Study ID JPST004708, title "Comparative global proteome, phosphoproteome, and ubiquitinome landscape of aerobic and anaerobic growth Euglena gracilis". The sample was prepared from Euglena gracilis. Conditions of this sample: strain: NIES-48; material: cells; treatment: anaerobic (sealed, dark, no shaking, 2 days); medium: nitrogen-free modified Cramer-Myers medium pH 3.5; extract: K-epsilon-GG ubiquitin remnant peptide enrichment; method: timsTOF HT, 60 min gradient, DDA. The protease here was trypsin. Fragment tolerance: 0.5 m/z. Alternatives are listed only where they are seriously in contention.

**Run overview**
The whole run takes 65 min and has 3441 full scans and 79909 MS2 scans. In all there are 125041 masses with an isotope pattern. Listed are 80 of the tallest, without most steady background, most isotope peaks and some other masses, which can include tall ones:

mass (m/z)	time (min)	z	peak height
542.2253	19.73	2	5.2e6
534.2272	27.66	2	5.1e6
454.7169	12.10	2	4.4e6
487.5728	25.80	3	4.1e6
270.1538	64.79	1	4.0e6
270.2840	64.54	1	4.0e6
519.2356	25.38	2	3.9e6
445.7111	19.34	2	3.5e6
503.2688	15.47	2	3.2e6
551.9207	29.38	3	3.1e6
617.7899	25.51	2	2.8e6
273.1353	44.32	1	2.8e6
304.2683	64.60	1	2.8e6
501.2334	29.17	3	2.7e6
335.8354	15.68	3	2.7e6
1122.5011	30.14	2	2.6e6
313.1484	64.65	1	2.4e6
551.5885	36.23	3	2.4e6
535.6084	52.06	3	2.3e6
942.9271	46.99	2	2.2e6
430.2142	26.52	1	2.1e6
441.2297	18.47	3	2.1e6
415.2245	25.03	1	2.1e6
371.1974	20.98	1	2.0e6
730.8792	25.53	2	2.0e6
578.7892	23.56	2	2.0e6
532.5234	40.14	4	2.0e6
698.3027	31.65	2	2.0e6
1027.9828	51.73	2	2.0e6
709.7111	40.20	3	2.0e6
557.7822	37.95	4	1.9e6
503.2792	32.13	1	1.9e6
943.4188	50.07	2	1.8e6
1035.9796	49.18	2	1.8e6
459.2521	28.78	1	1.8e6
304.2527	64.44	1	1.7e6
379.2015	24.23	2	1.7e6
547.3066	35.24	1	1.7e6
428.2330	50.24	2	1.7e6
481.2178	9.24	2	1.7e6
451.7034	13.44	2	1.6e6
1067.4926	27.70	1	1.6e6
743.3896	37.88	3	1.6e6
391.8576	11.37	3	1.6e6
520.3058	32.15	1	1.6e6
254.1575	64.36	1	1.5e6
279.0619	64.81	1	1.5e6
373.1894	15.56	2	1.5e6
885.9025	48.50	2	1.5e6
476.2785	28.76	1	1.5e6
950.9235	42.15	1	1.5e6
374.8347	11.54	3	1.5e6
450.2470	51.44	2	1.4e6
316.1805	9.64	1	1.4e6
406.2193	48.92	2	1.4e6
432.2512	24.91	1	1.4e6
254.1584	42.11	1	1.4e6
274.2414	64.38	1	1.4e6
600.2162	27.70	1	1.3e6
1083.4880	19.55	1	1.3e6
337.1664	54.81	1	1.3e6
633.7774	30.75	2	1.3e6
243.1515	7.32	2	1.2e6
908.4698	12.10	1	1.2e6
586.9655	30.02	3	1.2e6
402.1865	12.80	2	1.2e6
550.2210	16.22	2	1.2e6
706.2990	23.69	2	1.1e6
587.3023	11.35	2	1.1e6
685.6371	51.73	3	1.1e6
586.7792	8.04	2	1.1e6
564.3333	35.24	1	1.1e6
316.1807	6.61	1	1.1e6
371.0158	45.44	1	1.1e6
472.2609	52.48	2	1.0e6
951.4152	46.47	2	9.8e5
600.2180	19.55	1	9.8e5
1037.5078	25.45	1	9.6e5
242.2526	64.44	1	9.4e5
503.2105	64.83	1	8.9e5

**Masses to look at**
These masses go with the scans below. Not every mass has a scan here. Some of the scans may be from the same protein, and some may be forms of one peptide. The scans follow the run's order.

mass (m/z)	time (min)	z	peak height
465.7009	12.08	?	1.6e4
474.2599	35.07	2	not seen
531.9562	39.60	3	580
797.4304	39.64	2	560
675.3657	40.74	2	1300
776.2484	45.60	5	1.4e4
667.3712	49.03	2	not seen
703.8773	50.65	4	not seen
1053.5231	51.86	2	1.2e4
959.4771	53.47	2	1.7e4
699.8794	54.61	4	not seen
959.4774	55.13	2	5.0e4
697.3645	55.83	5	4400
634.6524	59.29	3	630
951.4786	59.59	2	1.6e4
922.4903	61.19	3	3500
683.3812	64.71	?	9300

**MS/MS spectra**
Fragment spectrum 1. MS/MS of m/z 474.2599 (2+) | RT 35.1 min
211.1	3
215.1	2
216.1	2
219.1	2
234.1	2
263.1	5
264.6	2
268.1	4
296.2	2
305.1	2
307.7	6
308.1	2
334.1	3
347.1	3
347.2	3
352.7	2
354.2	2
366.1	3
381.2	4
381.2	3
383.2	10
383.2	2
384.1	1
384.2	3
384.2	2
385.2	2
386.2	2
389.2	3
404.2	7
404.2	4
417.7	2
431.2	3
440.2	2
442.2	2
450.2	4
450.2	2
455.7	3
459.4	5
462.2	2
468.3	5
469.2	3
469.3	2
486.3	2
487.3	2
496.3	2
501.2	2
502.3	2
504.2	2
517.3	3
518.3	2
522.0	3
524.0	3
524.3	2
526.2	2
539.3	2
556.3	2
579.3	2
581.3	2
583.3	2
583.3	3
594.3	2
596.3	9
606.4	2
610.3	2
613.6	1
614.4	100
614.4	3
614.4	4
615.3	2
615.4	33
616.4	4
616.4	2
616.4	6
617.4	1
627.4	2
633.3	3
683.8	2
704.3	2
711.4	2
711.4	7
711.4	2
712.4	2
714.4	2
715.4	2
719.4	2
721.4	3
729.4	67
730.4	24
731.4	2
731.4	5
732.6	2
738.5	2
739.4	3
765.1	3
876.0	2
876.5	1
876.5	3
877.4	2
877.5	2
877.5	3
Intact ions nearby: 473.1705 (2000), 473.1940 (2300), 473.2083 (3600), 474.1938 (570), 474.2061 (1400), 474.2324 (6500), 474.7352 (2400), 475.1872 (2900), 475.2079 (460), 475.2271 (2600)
Peak identities: 234.1 (y2); 347.2 (y3); 404.2 (y4); 517.3 (y5); 614.4 (y6); 729.4 (y7); 876.5 (y8); 219.1 (b2); 334.1 (b3); 431.2 (b4); 596.3 (y6-18); 711.4 (y7-18); 583.3 (b6-18); 730.4 (y7 isotope); 877.4 (y8 isotope)
ID: AFDPLGLSK (99%)

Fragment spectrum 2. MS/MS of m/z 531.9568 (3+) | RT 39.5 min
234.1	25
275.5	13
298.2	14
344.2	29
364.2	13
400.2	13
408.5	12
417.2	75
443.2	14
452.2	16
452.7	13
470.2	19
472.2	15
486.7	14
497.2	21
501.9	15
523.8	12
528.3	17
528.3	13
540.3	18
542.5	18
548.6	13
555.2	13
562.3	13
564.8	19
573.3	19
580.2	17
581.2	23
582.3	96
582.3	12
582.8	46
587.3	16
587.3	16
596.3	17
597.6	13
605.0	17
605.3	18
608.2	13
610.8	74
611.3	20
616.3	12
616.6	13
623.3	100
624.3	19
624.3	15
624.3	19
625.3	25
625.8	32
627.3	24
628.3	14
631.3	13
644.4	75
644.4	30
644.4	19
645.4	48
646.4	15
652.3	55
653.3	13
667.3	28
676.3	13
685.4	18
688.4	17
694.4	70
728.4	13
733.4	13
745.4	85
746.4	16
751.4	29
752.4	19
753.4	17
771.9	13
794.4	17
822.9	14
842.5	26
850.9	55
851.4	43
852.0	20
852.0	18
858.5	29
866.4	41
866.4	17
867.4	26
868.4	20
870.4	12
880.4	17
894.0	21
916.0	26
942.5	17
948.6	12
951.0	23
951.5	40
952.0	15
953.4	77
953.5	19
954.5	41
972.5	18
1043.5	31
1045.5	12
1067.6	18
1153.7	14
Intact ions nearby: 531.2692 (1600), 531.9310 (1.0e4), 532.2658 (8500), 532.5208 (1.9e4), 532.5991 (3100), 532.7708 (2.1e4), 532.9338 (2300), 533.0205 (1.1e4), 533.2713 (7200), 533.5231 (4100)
Peak identities: 623.3 (y5); 694.4 (y6); 751.4 (y7); 866.4 (y8); 953.4 (y9); 582.3 (y11^2+); 610.8 (y12^2+); 667.3 (y13^2+); 528.3 (b5); 728.4 (b7); 676.3 (y6-18); 624.3 (y5 isotope)
ID: LFLGPLSDGAPEHLK (90%)

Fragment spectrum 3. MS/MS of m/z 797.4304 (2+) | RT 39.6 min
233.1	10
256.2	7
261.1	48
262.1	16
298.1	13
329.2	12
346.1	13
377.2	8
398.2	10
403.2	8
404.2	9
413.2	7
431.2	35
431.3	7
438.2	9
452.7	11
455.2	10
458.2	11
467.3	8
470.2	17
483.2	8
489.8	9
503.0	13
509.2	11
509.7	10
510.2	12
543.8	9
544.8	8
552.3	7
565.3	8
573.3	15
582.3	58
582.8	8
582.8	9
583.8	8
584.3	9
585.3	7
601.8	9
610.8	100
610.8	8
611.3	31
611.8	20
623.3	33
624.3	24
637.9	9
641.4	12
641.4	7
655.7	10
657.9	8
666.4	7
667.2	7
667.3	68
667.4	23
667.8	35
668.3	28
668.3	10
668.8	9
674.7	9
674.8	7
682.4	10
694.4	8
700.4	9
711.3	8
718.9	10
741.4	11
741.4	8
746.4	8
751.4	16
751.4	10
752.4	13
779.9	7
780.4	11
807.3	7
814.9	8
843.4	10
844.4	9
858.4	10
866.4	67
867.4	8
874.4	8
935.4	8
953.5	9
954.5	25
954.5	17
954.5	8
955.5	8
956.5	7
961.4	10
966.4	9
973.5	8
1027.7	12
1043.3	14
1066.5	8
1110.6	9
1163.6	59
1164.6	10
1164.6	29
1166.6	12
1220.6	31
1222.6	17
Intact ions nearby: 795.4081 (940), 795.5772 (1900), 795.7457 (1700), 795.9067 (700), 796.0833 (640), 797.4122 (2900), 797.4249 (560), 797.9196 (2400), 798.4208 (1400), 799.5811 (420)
Same neutral mass as scan 2, in a different charge state and at about the same time. Recurring here: scan 2's y5, y6, y7, y8, y9, y11^2+, y12^2+ and y13^2+.
Peak identities: 623.3 (y5); 694.4 (y6); 751.4 (y7); 866.4 (y8); 953.5 (y9); 1066.5 (y10); 1163.6 (y11); 582.3 (y11^2+); 1220.6 (y12); 610.8 (y12^2+); 667.3 (y13^2+); 261.1 (b2); 431.2 (b4); 641.4 (b6); 843.4 (b8); 509.2 (y4-17); 935.4 (y9-18); 413.2 (b4-18); 510.2 (b5-18); 233.1 (a2); 346.1 (a3); 403.2 (a4); 867.4 (y8 isotope); 1164.6 (y11 isotope)
ID: LFLGPLSDGAPEHLK (99%)

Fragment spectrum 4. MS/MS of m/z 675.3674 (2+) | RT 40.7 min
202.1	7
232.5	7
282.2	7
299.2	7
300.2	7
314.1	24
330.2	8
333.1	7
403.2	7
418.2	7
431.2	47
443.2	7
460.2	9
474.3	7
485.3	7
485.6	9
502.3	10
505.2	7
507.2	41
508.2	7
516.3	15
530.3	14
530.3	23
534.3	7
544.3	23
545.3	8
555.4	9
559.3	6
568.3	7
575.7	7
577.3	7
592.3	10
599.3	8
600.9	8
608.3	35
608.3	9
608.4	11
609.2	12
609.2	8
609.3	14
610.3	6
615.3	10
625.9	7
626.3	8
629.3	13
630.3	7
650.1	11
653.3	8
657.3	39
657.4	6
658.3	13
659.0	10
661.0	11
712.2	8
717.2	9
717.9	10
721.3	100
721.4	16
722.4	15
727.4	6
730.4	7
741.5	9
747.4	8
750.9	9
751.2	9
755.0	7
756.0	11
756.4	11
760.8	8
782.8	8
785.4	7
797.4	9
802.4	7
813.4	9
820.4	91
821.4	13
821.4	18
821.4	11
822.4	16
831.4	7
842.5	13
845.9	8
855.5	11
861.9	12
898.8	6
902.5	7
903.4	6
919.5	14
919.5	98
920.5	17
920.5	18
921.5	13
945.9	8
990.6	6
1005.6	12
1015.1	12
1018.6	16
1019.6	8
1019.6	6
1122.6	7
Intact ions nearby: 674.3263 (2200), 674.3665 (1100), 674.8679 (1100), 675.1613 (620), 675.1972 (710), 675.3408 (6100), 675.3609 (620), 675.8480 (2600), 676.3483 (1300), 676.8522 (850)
Peak identities: 507.2 (y4); 608.3 (y5); 721.3 (y6); 820.4 (y7); 919.5 (y8); 460.2 (y8^2+); 1018.6 (y9); 431.2 (b4); 530.3 (b5); 629.3 (b6); 418.2 (y3-18); 802.4 (y7-18); 902.5 (y8-17); 314.1 (b3-18); 403.2 (a4); 502.3 (a5); 508.2 (y4 isotope); 630.3 (b6 isotope); 821.4 (y7 isotope); 920.5 (y8 isotope); 1019.6 (y9 isotope)
ID: LSMVVVLTAM[+15.9949]NR (99%)

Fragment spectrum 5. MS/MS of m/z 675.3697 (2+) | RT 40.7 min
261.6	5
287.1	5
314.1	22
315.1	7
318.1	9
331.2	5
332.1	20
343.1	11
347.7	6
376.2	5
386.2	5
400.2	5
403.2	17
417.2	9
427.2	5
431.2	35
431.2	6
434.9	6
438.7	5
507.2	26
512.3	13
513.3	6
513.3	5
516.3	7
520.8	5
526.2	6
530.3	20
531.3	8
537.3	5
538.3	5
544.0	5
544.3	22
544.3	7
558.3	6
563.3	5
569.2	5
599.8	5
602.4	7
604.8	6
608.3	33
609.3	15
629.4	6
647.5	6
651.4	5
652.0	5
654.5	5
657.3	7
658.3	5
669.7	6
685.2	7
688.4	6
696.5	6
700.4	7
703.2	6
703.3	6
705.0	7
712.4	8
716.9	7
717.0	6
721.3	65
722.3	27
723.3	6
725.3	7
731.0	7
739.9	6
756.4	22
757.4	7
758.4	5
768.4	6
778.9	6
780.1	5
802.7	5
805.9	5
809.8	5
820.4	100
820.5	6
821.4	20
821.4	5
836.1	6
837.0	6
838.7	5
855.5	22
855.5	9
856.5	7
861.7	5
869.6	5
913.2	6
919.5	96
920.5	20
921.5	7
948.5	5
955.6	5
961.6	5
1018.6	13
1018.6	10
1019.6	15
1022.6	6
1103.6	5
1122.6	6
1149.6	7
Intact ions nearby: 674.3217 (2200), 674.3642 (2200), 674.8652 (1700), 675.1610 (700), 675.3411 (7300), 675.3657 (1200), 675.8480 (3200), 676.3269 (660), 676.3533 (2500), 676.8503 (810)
The same precursor as scan 4 and at about the same time. Recurring here: scan 4's b5, b6, y4, y5, y6, y7, y8 and y9.
Peak identities: 507.2 (y4); 608.3 (y5); 721.3 (y6); 820.4 (y7); 919.5 (y8); 1018.6 (y9); 1149.6 (y10); 332.1 (b3); 431.2 (b4); 530.3 (b5); 629.4 (b6); 703.3 (y6-18); 314.1 (b3-18); 512.3 (b5-18); 403.2 (a4); 531.3 (b5 isotope); 609.3 (y5 isotope); 722.3 (y6 isotope); 920.5 (y8 isotope)
ID: LSMVVVLTAM[+15.9949]NR (99%)

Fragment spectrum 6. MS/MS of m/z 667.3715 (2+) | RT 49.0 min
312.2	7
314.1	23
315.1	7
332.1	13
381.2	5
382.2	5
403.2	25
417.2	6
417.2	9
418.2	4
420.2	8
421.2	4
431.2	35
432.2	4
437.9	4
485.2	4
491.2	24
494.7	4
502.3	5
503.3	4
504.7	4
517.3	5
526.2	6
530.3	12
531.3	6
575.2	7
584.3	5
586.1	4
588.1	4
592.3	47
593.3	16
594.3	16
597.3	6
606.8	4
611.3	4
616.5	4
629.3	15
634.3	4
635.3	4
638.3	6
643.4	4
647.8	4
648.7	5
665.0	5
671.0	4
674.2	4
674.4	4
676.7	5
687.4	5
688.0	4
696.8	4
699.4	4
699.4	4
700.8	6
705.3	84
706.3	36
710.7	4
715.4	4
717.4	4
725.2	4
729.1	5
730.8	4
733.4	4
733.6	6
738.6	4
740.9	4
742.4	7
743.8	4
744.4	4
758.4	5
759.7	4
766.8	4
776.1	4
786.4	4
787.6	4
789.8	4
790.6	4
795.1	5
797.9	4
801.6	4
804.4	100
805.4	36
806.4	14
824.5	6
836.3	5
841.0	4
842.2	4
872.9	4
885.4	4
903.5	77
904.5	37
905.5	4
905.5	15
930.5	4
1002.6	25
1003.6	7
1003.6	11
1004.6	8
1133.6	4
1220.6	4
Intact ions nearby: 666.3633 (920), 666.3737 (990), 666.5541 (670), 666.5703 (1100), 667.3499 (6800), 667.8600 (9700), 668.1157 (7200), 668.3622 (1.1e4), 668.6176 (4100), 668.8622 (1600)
Compared with scan 4, this peptide measures about 15.99 Da lighter. The peaks in common include scan 4's b4, b5 and b6. Moved by the same mass: that scan's y4 to 491.2, y5 to 592.3, y6 to 705.3, y7 to 804.4, y8 to 903.5.
Peak identities: 420.2 (y3); 491.2 (y4); 592.3 (y5); 705.3 (y6); 804.4 (y7); 903.5 (y8); 1002.6 (y9); 1133.6 (y10); 1220.6 (y11); 332.1 (b3); 431.2 (b4); 530.3 (b5); 629.3 (b6); 742.4 (b7); 575.2 (y5-17); 687.4 (y6-18); 786.4 (y7-18); 885.4 (y8-18); 314.1 (b3-18); 611.3 (b6-18); 502.3 (a5); 432.2 (b4 isotope); 593.3 (y5 isotope); 706.3 (y6 isotope); 805.4 (y7 isotope); 904.5 (y8 isotope); 1003.6 (y9 isotope)
ID: LSMVVVLTAMNR (99%)

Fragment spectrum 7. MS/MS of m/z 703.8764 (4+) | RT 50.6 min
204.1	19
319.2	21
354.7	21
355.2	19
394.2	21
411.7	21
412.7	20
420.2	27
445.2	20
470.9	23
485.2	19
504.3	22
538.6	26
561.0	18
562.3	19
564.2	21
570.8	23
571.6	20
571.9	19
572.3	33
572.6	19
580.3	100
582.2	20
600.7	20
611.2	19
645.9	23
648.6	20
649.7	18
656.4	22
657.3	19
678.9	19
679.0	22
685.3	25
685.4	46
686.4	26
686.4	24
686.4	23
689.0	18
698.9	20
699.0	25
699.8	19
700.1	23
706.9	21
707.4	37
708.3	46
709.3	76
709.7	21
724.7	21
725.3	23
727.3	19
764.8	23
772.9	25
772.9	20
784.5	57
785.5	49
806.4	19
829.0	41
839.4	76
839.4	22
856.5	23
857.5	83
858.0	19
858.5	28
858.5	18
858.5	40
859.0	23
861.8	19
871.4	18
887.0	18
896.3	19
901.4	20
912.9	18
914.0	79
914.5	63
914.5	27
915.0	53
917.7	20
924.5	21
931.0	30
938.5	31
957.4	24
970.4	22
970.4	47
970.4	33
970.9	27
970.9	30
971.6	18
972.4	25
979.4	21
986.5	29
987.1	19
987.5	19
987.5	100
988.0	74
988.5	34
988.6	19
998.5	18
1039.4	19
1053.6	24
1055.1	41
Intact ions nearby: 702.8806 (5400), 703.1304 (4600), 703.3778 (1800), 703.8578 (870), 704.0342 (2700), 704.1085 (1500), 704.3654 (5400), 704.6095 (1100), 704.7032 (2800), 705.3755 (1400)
Peak identities: 204.1 (y2); 580.3 (y6); 708.3 (y7); 839.4 (y8); 986.5 (y9); 707.4 (b13^2+); 829.0 (b15^2+); 857.5 (b16^2+); 572.3 (b16^3+); 914.0 (b17^2+); 987.5 (b18^2+)
ID: VKEVKNGRLAM[+15.9949]LGMLGLFMQGFATGK (70%) / VKEVKNGRLAMLGM[+15.9949]LGLFMQGFATGK (25%)

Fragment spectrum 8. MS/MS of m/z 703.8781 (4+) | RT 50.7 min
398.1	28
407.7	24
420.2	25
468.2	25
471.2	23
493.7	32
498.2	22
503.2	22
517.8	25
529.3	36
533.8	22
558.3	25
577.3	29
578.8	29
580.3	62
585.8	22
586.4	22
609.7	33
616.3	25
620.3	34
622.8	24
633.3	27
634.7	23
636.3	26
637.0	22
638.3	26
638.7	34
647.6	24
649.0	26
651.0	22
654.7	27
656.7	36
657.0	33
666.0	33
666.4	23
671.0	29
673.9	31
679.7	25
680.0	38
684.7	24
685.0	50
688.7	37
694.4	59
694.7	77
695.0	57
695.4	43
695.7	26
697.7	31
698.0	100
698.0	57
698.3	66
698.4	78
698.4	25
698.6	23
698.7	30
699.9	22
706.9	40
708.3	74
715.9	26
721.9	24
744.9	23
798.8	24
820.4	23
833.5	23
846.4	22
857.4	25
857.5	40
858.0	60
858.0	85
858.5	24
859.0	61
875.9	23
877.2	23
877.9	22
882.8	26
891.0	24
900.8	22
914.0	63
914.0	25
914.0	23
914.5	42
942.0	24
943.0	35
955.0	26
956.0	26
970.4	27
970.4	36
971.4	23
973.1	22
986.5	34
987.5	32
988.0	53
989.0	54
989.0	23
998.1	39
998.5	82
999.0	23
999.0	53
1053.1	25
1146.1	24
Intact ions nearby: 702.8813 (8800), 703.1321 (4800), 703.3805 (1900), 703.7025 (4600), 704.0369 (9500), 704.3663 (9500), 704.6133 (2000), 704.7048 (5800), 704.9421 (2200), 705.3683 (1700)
Peak identities: 580.3 (y6); 708.3 (y7); 986.5 (y9); 698.4 (b6); 706.9 (b13^2+); 857.5 (b16^2+); 914.0 (b17^2+); 1053.1 (b19^2+)
ID: VKEVKNGRLAM[+15.9949]LGMLGLFMQGFATGK (70%) / VKEVKNGRLAMLGM[+15.9949]LGLFMQGFATGK (20%)

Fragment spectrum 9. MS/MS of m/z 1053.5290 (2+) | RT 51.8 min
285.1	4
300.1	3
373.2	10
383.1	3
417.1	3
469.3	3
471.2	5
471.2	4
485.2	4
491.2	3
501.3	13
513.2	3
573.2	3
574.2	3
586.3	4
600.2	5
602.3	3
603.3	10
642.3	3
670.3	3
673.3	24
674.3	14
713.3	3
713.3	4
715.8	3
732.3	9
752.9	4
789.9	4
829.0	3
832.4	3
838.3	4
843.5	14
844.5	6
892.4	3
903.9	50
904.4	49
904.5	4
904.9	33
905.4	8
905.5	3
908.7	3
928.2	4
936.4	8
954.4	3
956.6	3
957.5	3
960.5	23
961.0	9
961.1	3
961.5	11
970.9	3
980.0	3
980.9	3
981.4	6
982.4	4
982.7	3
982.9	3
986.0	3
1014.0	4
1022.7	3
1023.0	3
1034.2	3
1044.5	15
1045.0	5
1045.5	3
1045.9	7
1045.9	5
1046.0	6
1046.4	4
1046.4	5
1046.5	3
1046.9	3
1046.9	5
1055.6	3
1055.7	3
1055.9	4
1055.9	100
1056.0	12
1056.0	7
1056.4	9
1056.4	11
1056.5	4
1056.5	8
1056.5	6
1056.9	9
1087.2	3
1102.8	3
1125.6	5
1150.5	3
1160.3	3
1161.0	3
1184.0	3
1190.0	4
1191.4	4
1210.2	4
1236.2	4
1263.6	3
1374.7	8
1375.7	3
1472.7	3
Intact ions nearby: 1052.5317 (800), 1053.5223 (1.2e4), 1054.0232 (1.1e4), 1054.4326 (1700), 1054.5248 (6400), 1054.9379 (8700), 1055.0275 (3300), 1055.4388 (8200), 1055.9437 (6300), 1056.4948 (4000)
Peak identities: 373.2 (y3); 501.3 (y4); 602.3 (y5); 673.3 (y6); 843.5 (y8); 956.6 (y9); 1055.6 (y10); 1374.7 (y13); 903.9 (y17^2+); 960.5 (y18^2+); 300.1 (b3); 732.3 (b7); 936.4 (b9); 1150.5 (b11); 1263.6 (b12); 1044.5 (parent-18^2+); 674.3 (y6 isotope); 844.5 (y8 isotope); 1375.7 (y13 isotope)
ID: GELPGDYGFDVLGLATQPTR (99%)

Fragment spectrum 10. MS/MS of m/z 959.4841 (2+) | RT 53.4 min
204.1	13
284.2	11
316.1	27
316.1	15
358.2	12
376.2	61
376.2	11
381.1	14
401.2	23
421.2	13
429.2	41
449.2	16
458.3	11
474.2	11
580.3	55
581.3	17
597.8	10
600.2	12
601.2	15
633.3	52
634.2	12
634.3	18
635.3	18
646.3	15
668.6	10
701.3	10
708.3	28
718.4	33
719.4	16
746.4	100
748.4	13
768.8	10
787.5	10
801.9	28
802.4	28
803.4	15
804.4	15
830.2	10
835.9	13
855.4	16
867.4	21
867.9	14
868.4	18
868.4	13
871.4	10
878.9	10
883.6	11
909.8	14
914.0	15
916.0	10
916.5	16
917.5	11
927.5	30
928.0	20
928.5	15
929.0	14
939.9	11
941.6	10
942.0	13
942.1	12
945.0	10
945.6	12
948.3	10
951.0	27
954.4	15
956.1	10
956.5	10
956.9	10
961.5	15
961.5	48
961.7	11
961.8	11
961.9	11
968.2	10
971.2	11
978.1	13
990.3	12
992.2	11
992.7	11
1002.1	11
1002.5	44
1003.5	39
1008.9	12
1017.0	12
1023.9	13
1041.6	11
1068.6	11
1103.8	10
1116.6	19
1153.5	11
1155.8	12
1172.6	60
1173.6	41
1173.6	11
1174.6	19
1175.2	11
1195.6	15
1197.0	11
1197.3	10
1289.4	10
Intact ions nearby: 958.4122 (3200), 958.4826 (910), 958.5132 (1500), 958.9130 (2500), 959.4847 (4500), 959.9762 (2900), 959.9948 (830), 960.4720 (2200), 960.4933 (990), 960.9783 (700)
Peak identities: 204.1 (y2); 376.2 (y4); 580.3 (y6); 708.3 (y7); 855.4 (y8); 1002.5 (y9); 1172.6 (y11); 801.9 (y15^2+); 867.4 (y16^2+); 316.1 (b3); 429.2 (b4); 633.3 (b6); 746.4 (b7); 803.4 (b8); 916.5 (b9); 358.2 (y4-18); 401.2 (a4); 458.3 (a5); 718.4 (a7); 581.3 (y6 isotope); 634.2 (b6 isotope); 917.5 (b9 isotope); 1173.6 (y11 isotope)
ID: LAMLGM[+15.9949]LGLFM[+15.9949]QGFATGK (99%)

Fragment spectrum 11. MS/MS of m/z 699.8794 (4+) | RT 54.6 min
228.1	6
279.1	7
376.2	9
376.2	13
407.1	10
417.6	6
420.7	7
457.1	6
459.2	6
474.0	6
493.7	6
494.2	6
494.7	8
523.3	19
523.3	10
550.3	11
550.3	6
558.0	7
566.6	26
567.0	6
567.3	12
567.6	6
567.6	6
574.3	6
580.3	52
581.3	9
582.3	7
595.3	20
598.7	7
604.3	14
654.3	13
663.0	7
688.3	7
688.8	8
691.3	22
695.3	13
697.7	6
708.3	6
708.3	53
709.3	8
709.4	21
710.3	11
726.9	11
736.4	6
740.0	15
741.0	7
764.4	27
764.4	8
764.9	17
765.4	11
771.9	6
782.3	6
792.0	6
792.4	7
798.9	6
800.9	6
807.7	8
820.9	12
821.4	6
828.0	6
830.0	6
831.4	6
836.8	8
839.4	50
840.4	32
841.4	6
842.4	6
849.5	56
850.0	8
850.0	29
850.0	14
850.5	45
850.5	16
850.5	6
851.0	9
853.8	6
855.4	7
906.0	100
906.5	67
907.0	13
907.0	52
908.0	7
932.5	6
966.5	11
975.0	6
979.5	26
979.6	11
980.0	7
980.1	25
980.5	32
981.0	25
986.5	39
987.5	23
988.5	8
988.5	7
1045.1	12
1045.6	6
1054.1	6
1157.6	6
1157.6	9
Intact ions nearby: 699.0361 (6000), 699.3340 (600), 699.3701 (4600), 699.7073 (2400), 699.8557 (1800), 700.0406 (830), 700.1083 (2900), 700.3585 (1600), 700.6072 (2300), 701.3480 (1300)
Compared with scan 10, this peptide measures about 878.53 Da heavier. The peaks in common include scan 10's y4, y6 and y7.
Peak identities: 376.2 (y4); 523.3 (y5); 580.3 (y6); 708.3 (y7); 839.4 (y8); 986.5 (y9); 493.7 (y9^2+); 550.3 (y10^2+); 228.1 (b2); 764.4 (b14^2+); 820.9 (b15^2+); 849.5 (b16^2+); 906.0 (b17^2+); 979.5 (b18^2+); 1045.1 (b19^2+); 740.0 (b20^3+); 567.3 (b5-17); 695.3 (parent-18^4+); 581.3 (y6 isotope); 709.3 (y7 isotope); 840.4 (y8 isotope); 987.5 (y9 isotope)
ID: VKEVKNGRLAMLGMLGLFMQGFATGK (90%)

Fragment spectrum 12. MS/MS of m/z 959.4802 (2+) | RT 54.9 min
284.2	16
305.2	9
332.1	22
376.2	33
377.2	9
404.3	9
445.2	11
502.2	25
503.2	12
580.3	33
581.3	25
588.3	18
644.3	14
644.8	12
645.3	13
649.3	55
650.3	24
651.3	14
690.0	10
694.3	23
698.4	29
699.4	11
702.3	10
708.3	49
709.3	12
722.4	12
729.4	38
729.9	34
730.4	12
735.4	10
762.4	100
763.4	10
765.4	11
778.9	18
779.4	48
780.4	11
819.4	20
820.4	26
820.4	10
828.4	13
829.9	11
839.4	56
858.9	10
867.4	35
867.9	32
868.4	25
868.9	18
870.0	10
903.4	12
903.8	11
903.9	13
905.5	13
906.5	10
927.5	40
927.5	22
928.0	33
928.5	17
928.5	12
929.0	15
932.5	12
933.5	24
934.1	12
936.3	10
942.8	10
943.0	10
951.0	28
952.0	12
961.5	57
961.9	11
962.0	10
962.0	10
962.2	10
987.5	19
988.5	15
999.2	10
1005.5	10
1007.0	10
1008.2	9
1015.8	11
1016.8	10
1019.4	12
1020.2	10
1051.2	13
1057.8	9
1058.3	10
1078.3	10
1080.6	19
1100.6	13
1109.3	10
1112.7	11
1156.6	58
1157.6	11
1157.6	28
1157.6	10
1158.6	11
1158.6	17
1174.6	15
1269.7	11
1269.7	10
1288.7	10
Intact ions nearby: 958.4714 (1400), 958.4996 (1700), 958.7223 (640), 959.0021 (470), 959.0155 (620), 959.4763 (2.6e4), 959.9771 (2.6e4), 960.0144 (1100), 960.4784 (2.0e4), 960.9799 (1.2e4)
The same precursor as scan 10, but 2 min later. A modification may sit on another residue here, which would move the fragments between the two sites. Shared peaks include scan 10's y4, y6, y7 and y16^2+.
Peak identities: 305.2 (y3); 376.2 (y4); 580.3 (y6); 708.3 (y7); 839.4 (y8); 1156.6 (y11); 1269.7 (y12); 867.4 (y16^2+); 332.1 (b3); 445.2 (b4); 502.2 (b5); 649.3 (b6); 762.4 (b7); 819.4 (b8); 932.5 (b9); 377.2 (y4 isotope); 650.3 (b6 isotope); 709.3 (y7 isotope); 763.4 (b7 isotope); 1157.6 (y11 isotope)
ID: LAM[+15.9949]LGM[+15.9949]LGLFMQGFATGK (99%)

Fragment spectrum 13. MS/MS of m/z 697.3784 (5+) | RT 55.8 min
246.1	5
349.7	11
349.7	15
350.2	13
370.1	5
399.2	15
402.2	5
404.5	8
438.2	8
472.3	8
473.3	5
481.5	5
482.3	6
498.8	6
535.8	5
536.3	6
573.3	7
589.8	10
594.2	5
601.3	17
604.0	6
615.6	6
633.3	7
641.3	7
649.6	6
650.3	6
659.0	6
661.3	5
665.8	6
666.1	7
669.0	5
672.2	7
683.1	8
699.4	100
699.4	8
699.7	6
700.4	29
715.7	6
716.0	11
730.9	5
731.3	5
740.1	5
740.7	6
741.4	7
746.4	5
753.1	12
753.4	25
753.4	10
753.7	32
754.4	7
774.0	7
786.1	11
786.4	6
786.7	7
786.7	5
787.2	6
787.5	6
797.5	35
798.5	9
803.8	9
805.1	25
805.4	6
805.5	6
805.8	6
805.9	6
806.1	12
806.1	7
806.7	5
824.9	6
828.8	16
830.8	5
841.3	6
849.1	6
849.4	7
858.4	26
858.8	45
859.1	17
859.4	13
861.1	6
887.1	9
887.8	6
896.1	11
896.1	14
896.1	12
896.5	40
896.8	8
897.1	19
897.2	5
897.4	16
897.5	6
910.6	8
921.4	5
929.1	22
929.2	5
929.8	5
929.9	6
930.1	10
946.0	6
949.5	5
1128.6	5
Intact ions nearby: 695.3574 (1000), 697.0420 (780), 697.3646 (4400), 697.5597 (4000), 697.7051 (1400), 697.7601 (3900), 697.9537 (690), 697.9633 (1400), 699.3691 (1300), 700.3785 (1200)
Peak identities: 246.1 (y2); 472.3 (y4); 601.3 (y5); 349.7 (y6^2+); 797.5 (y7); 910.6 (y8); 699.4 (y13^2+); 949.5 (y17^2+); 399.2 (b3); 753.4 (b19^3+); 858.8 (b22^3+); 896.5 (b23^3+); 798.5 (y7 isotope)
ID: LERYRQGEIINGRWAMLGIVGC[+57.0215]IVPELLAR (98%)

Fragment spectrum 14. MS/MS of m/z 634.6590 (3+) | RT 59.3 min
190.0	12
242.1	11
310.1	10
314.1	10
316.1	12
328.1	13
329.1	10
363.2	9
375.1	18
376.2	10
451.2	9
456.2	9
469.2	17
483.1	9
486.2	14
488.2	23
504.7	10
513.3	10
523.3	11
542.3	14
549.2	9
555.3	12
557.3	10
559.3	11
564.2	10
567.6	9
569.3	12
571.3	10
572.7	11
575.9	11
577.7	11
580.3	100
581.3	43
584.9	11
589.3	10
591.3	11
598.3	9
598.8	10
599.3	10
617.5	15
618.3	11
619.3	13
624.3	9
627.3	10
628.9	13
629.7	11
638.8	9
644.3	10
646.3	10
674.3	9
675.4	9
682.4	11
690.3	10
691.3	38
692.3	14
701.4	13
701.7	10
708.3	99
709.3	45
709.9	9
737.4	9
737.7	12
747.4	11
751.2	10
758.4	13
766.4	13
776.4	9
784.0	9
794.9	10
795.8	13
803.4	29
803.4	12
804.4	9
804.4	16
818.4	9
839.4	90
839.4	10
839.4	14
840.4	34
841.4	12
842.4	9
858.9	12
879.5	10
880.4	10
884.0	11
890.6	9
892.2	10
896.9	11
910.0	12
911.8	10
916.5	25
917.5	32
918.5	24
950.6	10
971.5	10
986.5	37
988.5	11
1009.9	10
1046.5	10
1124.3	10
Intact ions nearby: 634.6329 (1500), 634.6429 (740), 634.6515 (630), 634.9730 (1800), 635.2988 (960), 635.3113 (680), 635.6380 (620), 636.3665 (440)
Relative to scan 12, the neutral mass is about 15.99 Da lighter. The peaks in common include scan 12's y4, y6, y7 and y8. Shifted by that mass: scan 12's b3 to 316.1, b5 to 486.2, b8 to 803.4, b9 to 916.5.
Peak identities: 376.2 (y4); 523.3 (y5); 580.3 (y6); 708.3 (y7); 839.4 (y8); 986.5 (y9); 737.4 (y14^2+); 316.1 (b3); 486.2 (b5); 803.4 (b8); 916.5 (b9); 691.3 (y7-17); 690.3 (b13^2+ or y7-18); 581.3 (y6 isotope); 692.3 (y7-17 isotope); 709.3 (y7 isotope)
ID: LAMLGM[+15.9949]LGLFMQGFATGK (98%)

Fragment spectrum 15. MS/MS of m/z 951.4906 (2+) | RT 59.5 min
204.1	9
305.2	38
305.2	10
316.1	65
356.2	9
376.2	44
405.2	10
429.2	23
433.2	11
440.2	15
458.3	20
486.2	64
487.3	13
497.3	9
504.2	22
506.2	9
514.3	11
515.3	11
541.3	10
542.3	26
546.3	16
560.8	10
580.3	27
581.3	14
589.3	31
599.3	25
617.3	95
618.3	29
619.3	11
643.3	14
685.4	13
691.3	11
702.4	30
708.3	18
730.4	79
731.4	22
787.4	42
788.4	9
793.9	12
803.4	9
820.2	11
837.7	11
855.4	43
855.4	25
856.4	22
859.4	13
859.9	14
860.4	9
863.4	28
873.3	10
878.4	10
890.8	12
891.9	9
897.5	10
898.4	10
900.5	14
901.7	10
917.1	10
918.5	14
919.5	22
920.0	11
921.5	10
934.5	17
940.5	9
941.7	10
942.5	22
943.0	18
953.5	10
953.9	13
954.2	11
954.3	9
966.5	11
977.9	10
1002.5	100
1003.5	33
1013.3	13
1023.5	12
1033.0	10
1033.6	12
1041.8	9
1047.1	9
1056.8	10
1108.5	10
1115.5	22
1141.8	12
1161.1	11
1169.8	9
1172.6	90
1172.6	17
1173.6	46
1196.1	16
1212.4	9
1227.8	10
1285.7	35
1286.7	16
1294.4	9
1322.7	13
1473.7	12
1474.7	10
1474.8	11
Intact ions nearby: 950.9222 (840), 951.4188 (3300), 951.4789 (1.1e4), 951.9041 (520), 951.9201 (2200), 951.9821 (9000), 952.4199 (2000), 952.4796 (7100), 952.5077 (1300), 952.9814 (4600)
The same neutral mass as scan 14, in a different charge state and at about the same time. A modification may sit on another residue here, which would move the fragments between the two sites. Recurring here: that scan's b3, b5, y4, y6 and y7.
Peak identities: 204.1 (y2); 305.2 (y3); 376.2 (y4); 580.3 (y6); 708.3 (y7); 855.4 (y8); 1002.5 (y9); 1115.5 (y10); 1172.6 (y11); 1285.7 (y12); 643.3 (y12^2+); 1473.7 (y14); 793.9 (y15^2+); 859.4 (y16^2+); 316.1 (b3); 429.2 (b4); 486.2 (b5); 617.3 (b6); 730.4 (b7); 787.4 (b8); 900.5 (b9); 1322.7 (b12); 506.2 (y5-17); 691.3 (y7-17); 599.3 (b6-18); 458.3 (a5); 589.3 (a6); 702.4 (a7); 942.5 (parent-18^2+); 487.3 (b5 isotope); 618.3 (b6 isotope); 731.4 (b7 isotope); 788.4 (b8 isotope); 1003.5 (y9 isotope); 1286.7 (y12 isotope); 1474.7 (y14 isotope)
ID: LAMLGMLGLFM[+15.9949]QGFATGK (99%)

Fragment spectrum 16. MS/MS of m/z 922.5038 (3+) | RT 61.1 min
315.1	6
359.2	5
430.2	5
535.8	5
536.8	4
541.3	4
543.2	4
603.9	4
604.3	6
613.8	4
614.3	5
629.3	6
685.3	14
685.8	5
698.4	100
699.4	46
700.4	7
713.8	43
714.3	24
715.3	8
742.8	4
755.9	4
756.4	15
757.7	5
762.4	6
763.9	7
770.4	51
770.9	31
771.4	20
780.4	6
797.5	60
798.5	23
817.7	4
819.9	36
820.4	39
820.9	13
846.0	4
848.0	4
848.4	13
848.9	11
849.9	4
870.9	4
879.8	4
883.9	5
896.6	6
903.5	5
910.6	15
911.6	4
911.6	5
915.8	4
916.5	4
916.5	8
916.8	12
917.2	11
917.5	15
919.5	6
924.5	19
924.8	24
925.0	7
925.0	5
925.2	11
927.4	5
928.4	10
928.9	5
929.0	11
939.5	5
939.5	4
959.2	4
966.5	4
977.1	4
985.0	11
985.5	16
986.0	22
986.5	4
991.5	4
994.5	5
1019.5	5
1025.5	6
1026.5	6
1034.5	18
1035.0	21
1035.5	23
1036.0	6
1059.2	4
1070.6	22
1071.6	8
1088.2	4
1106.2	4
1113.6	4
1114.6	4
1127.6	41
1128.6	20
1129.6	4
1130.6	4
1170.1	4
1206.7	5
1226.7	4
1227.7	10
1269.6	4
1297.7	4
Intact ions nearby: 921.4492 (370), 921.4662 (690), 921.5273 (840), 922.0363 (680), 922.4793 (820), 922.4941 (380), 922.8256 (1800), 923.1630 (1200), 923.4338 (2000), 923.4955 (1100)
Peak identities: 359.2 (y3); 698.4 (y6); 797.5 (y7); 910.6 (y8); 1070.6 (y9); 1127.6 (y10); 1226.7 (y11); 315.1 (b3); 541.3 (b5); 685.3 (b12^2+); 713.8 (b13^2+); 770.4 (b14^2+); 820.4 (b15^2+); 848.4 (b16^2+); 929.0 (b17^2+); 985.5 (b18^2+); 1035.0 (b19^2+); 916.8 (parent-18^3+); 699.4 (y6 isotope); 798.5 (y7 isotope); 911.6 (y8 isotope); 1071.6 (y9 isotope); 1128.6 (y10 isotope)
ID: QGEIINGRWAMLGIVGC[+57.0215]IVPELLAR (99%)

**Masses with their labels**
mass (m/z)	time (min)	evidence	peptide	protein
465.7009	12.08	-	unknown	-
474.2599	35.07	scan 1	AFDPLGLSK	Chloroplast light-harvesting complex II protein Lhcbm3 (A4QPH9)
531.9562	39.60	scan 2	LFLGPLSDGAPEHLK	Chloroplast light-harvesting complex II protein Lhcbm3 (A4QPH9)
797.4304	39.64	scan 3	LFLGPLSDGAPEHLK	Chloroplast light-harvesting complex II protein Lhcbm3 (A4QPH9)
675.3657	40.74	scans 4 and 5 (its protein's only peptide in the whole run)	LSMVVVLTAM[+15.9949]NR	crtP2 (rests on one peptide)
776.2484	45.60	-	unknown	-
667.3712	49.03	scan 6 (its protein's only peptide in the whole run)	LSMVVVLTAMNR	crtP2 (rests on one peptide)
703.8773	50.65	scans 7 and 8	VKEVKNGRLAM[+15.9949]LGMLGLFMQGFATGK (site uncertain)	Chloroplast light-harvesting complex II protein Lhcbm3 (A4QPH9)
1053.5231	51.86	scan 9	GELPGDYGFDVLGLATQPTR	Chloroplast light-harvesting complex II protein Lhcbm3 (A4QPH9)
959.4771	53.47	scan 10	LAMLGM[+15.9949]LGLFM[+15.9949]QGFATGK	Chloroplast light-harvesting complex II protein Lhcbm3 (A4QPH9)
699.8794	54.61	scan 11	VKEVKNGRLAMLGMLGLFMQGFATGK	Chloroplast light-harvesting complex II protein Lhcbm3 (A4QPH9)
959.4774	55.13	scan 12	LAM[+15.9949]LGM[+15.9949]LGLFMQGFATGK	Chloroplast light-harvesting complex II protein Lhcbm3 (A4QPH9)
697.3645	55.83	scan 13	LERYRQGEIINGRWAMLGIVGC[+57.0215]IVPELLAR	Chloroplast light-harvesting complex II protein Lhcbm3 (A4QPH9)
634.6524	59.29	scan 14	LAMLGM[+15.9949]LGLFMQGFATGK	Chloroplast light-harvesting complex II protein Lhcbm3 (A4QPH9)
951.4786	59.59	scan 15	LAMLGMLGLFM[+15.9949]QGFATGK	Chloroplast light-harvesting complex II protein Lhcbm3 (A4QPH9)
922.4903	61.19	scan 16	QGEIINGRWAMLGIVGC[+57.0215]IVPELLAR	Chloroplast light-harvesting complex II protein Lhcbm3 (A4QPH9)
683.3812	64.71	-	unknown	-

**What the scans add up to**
- Scans 1, 2, 3, 7, 8, 9, 10, 11, 12, 13, 14, 15 and 16: 7 peptides of Chloroplast light-harvesting complex II protein Lhcbm3 (A4QPH9, Euglena gracilis). These scans cover residues 16-24, 34-59 and 111-175 of its 244 residues.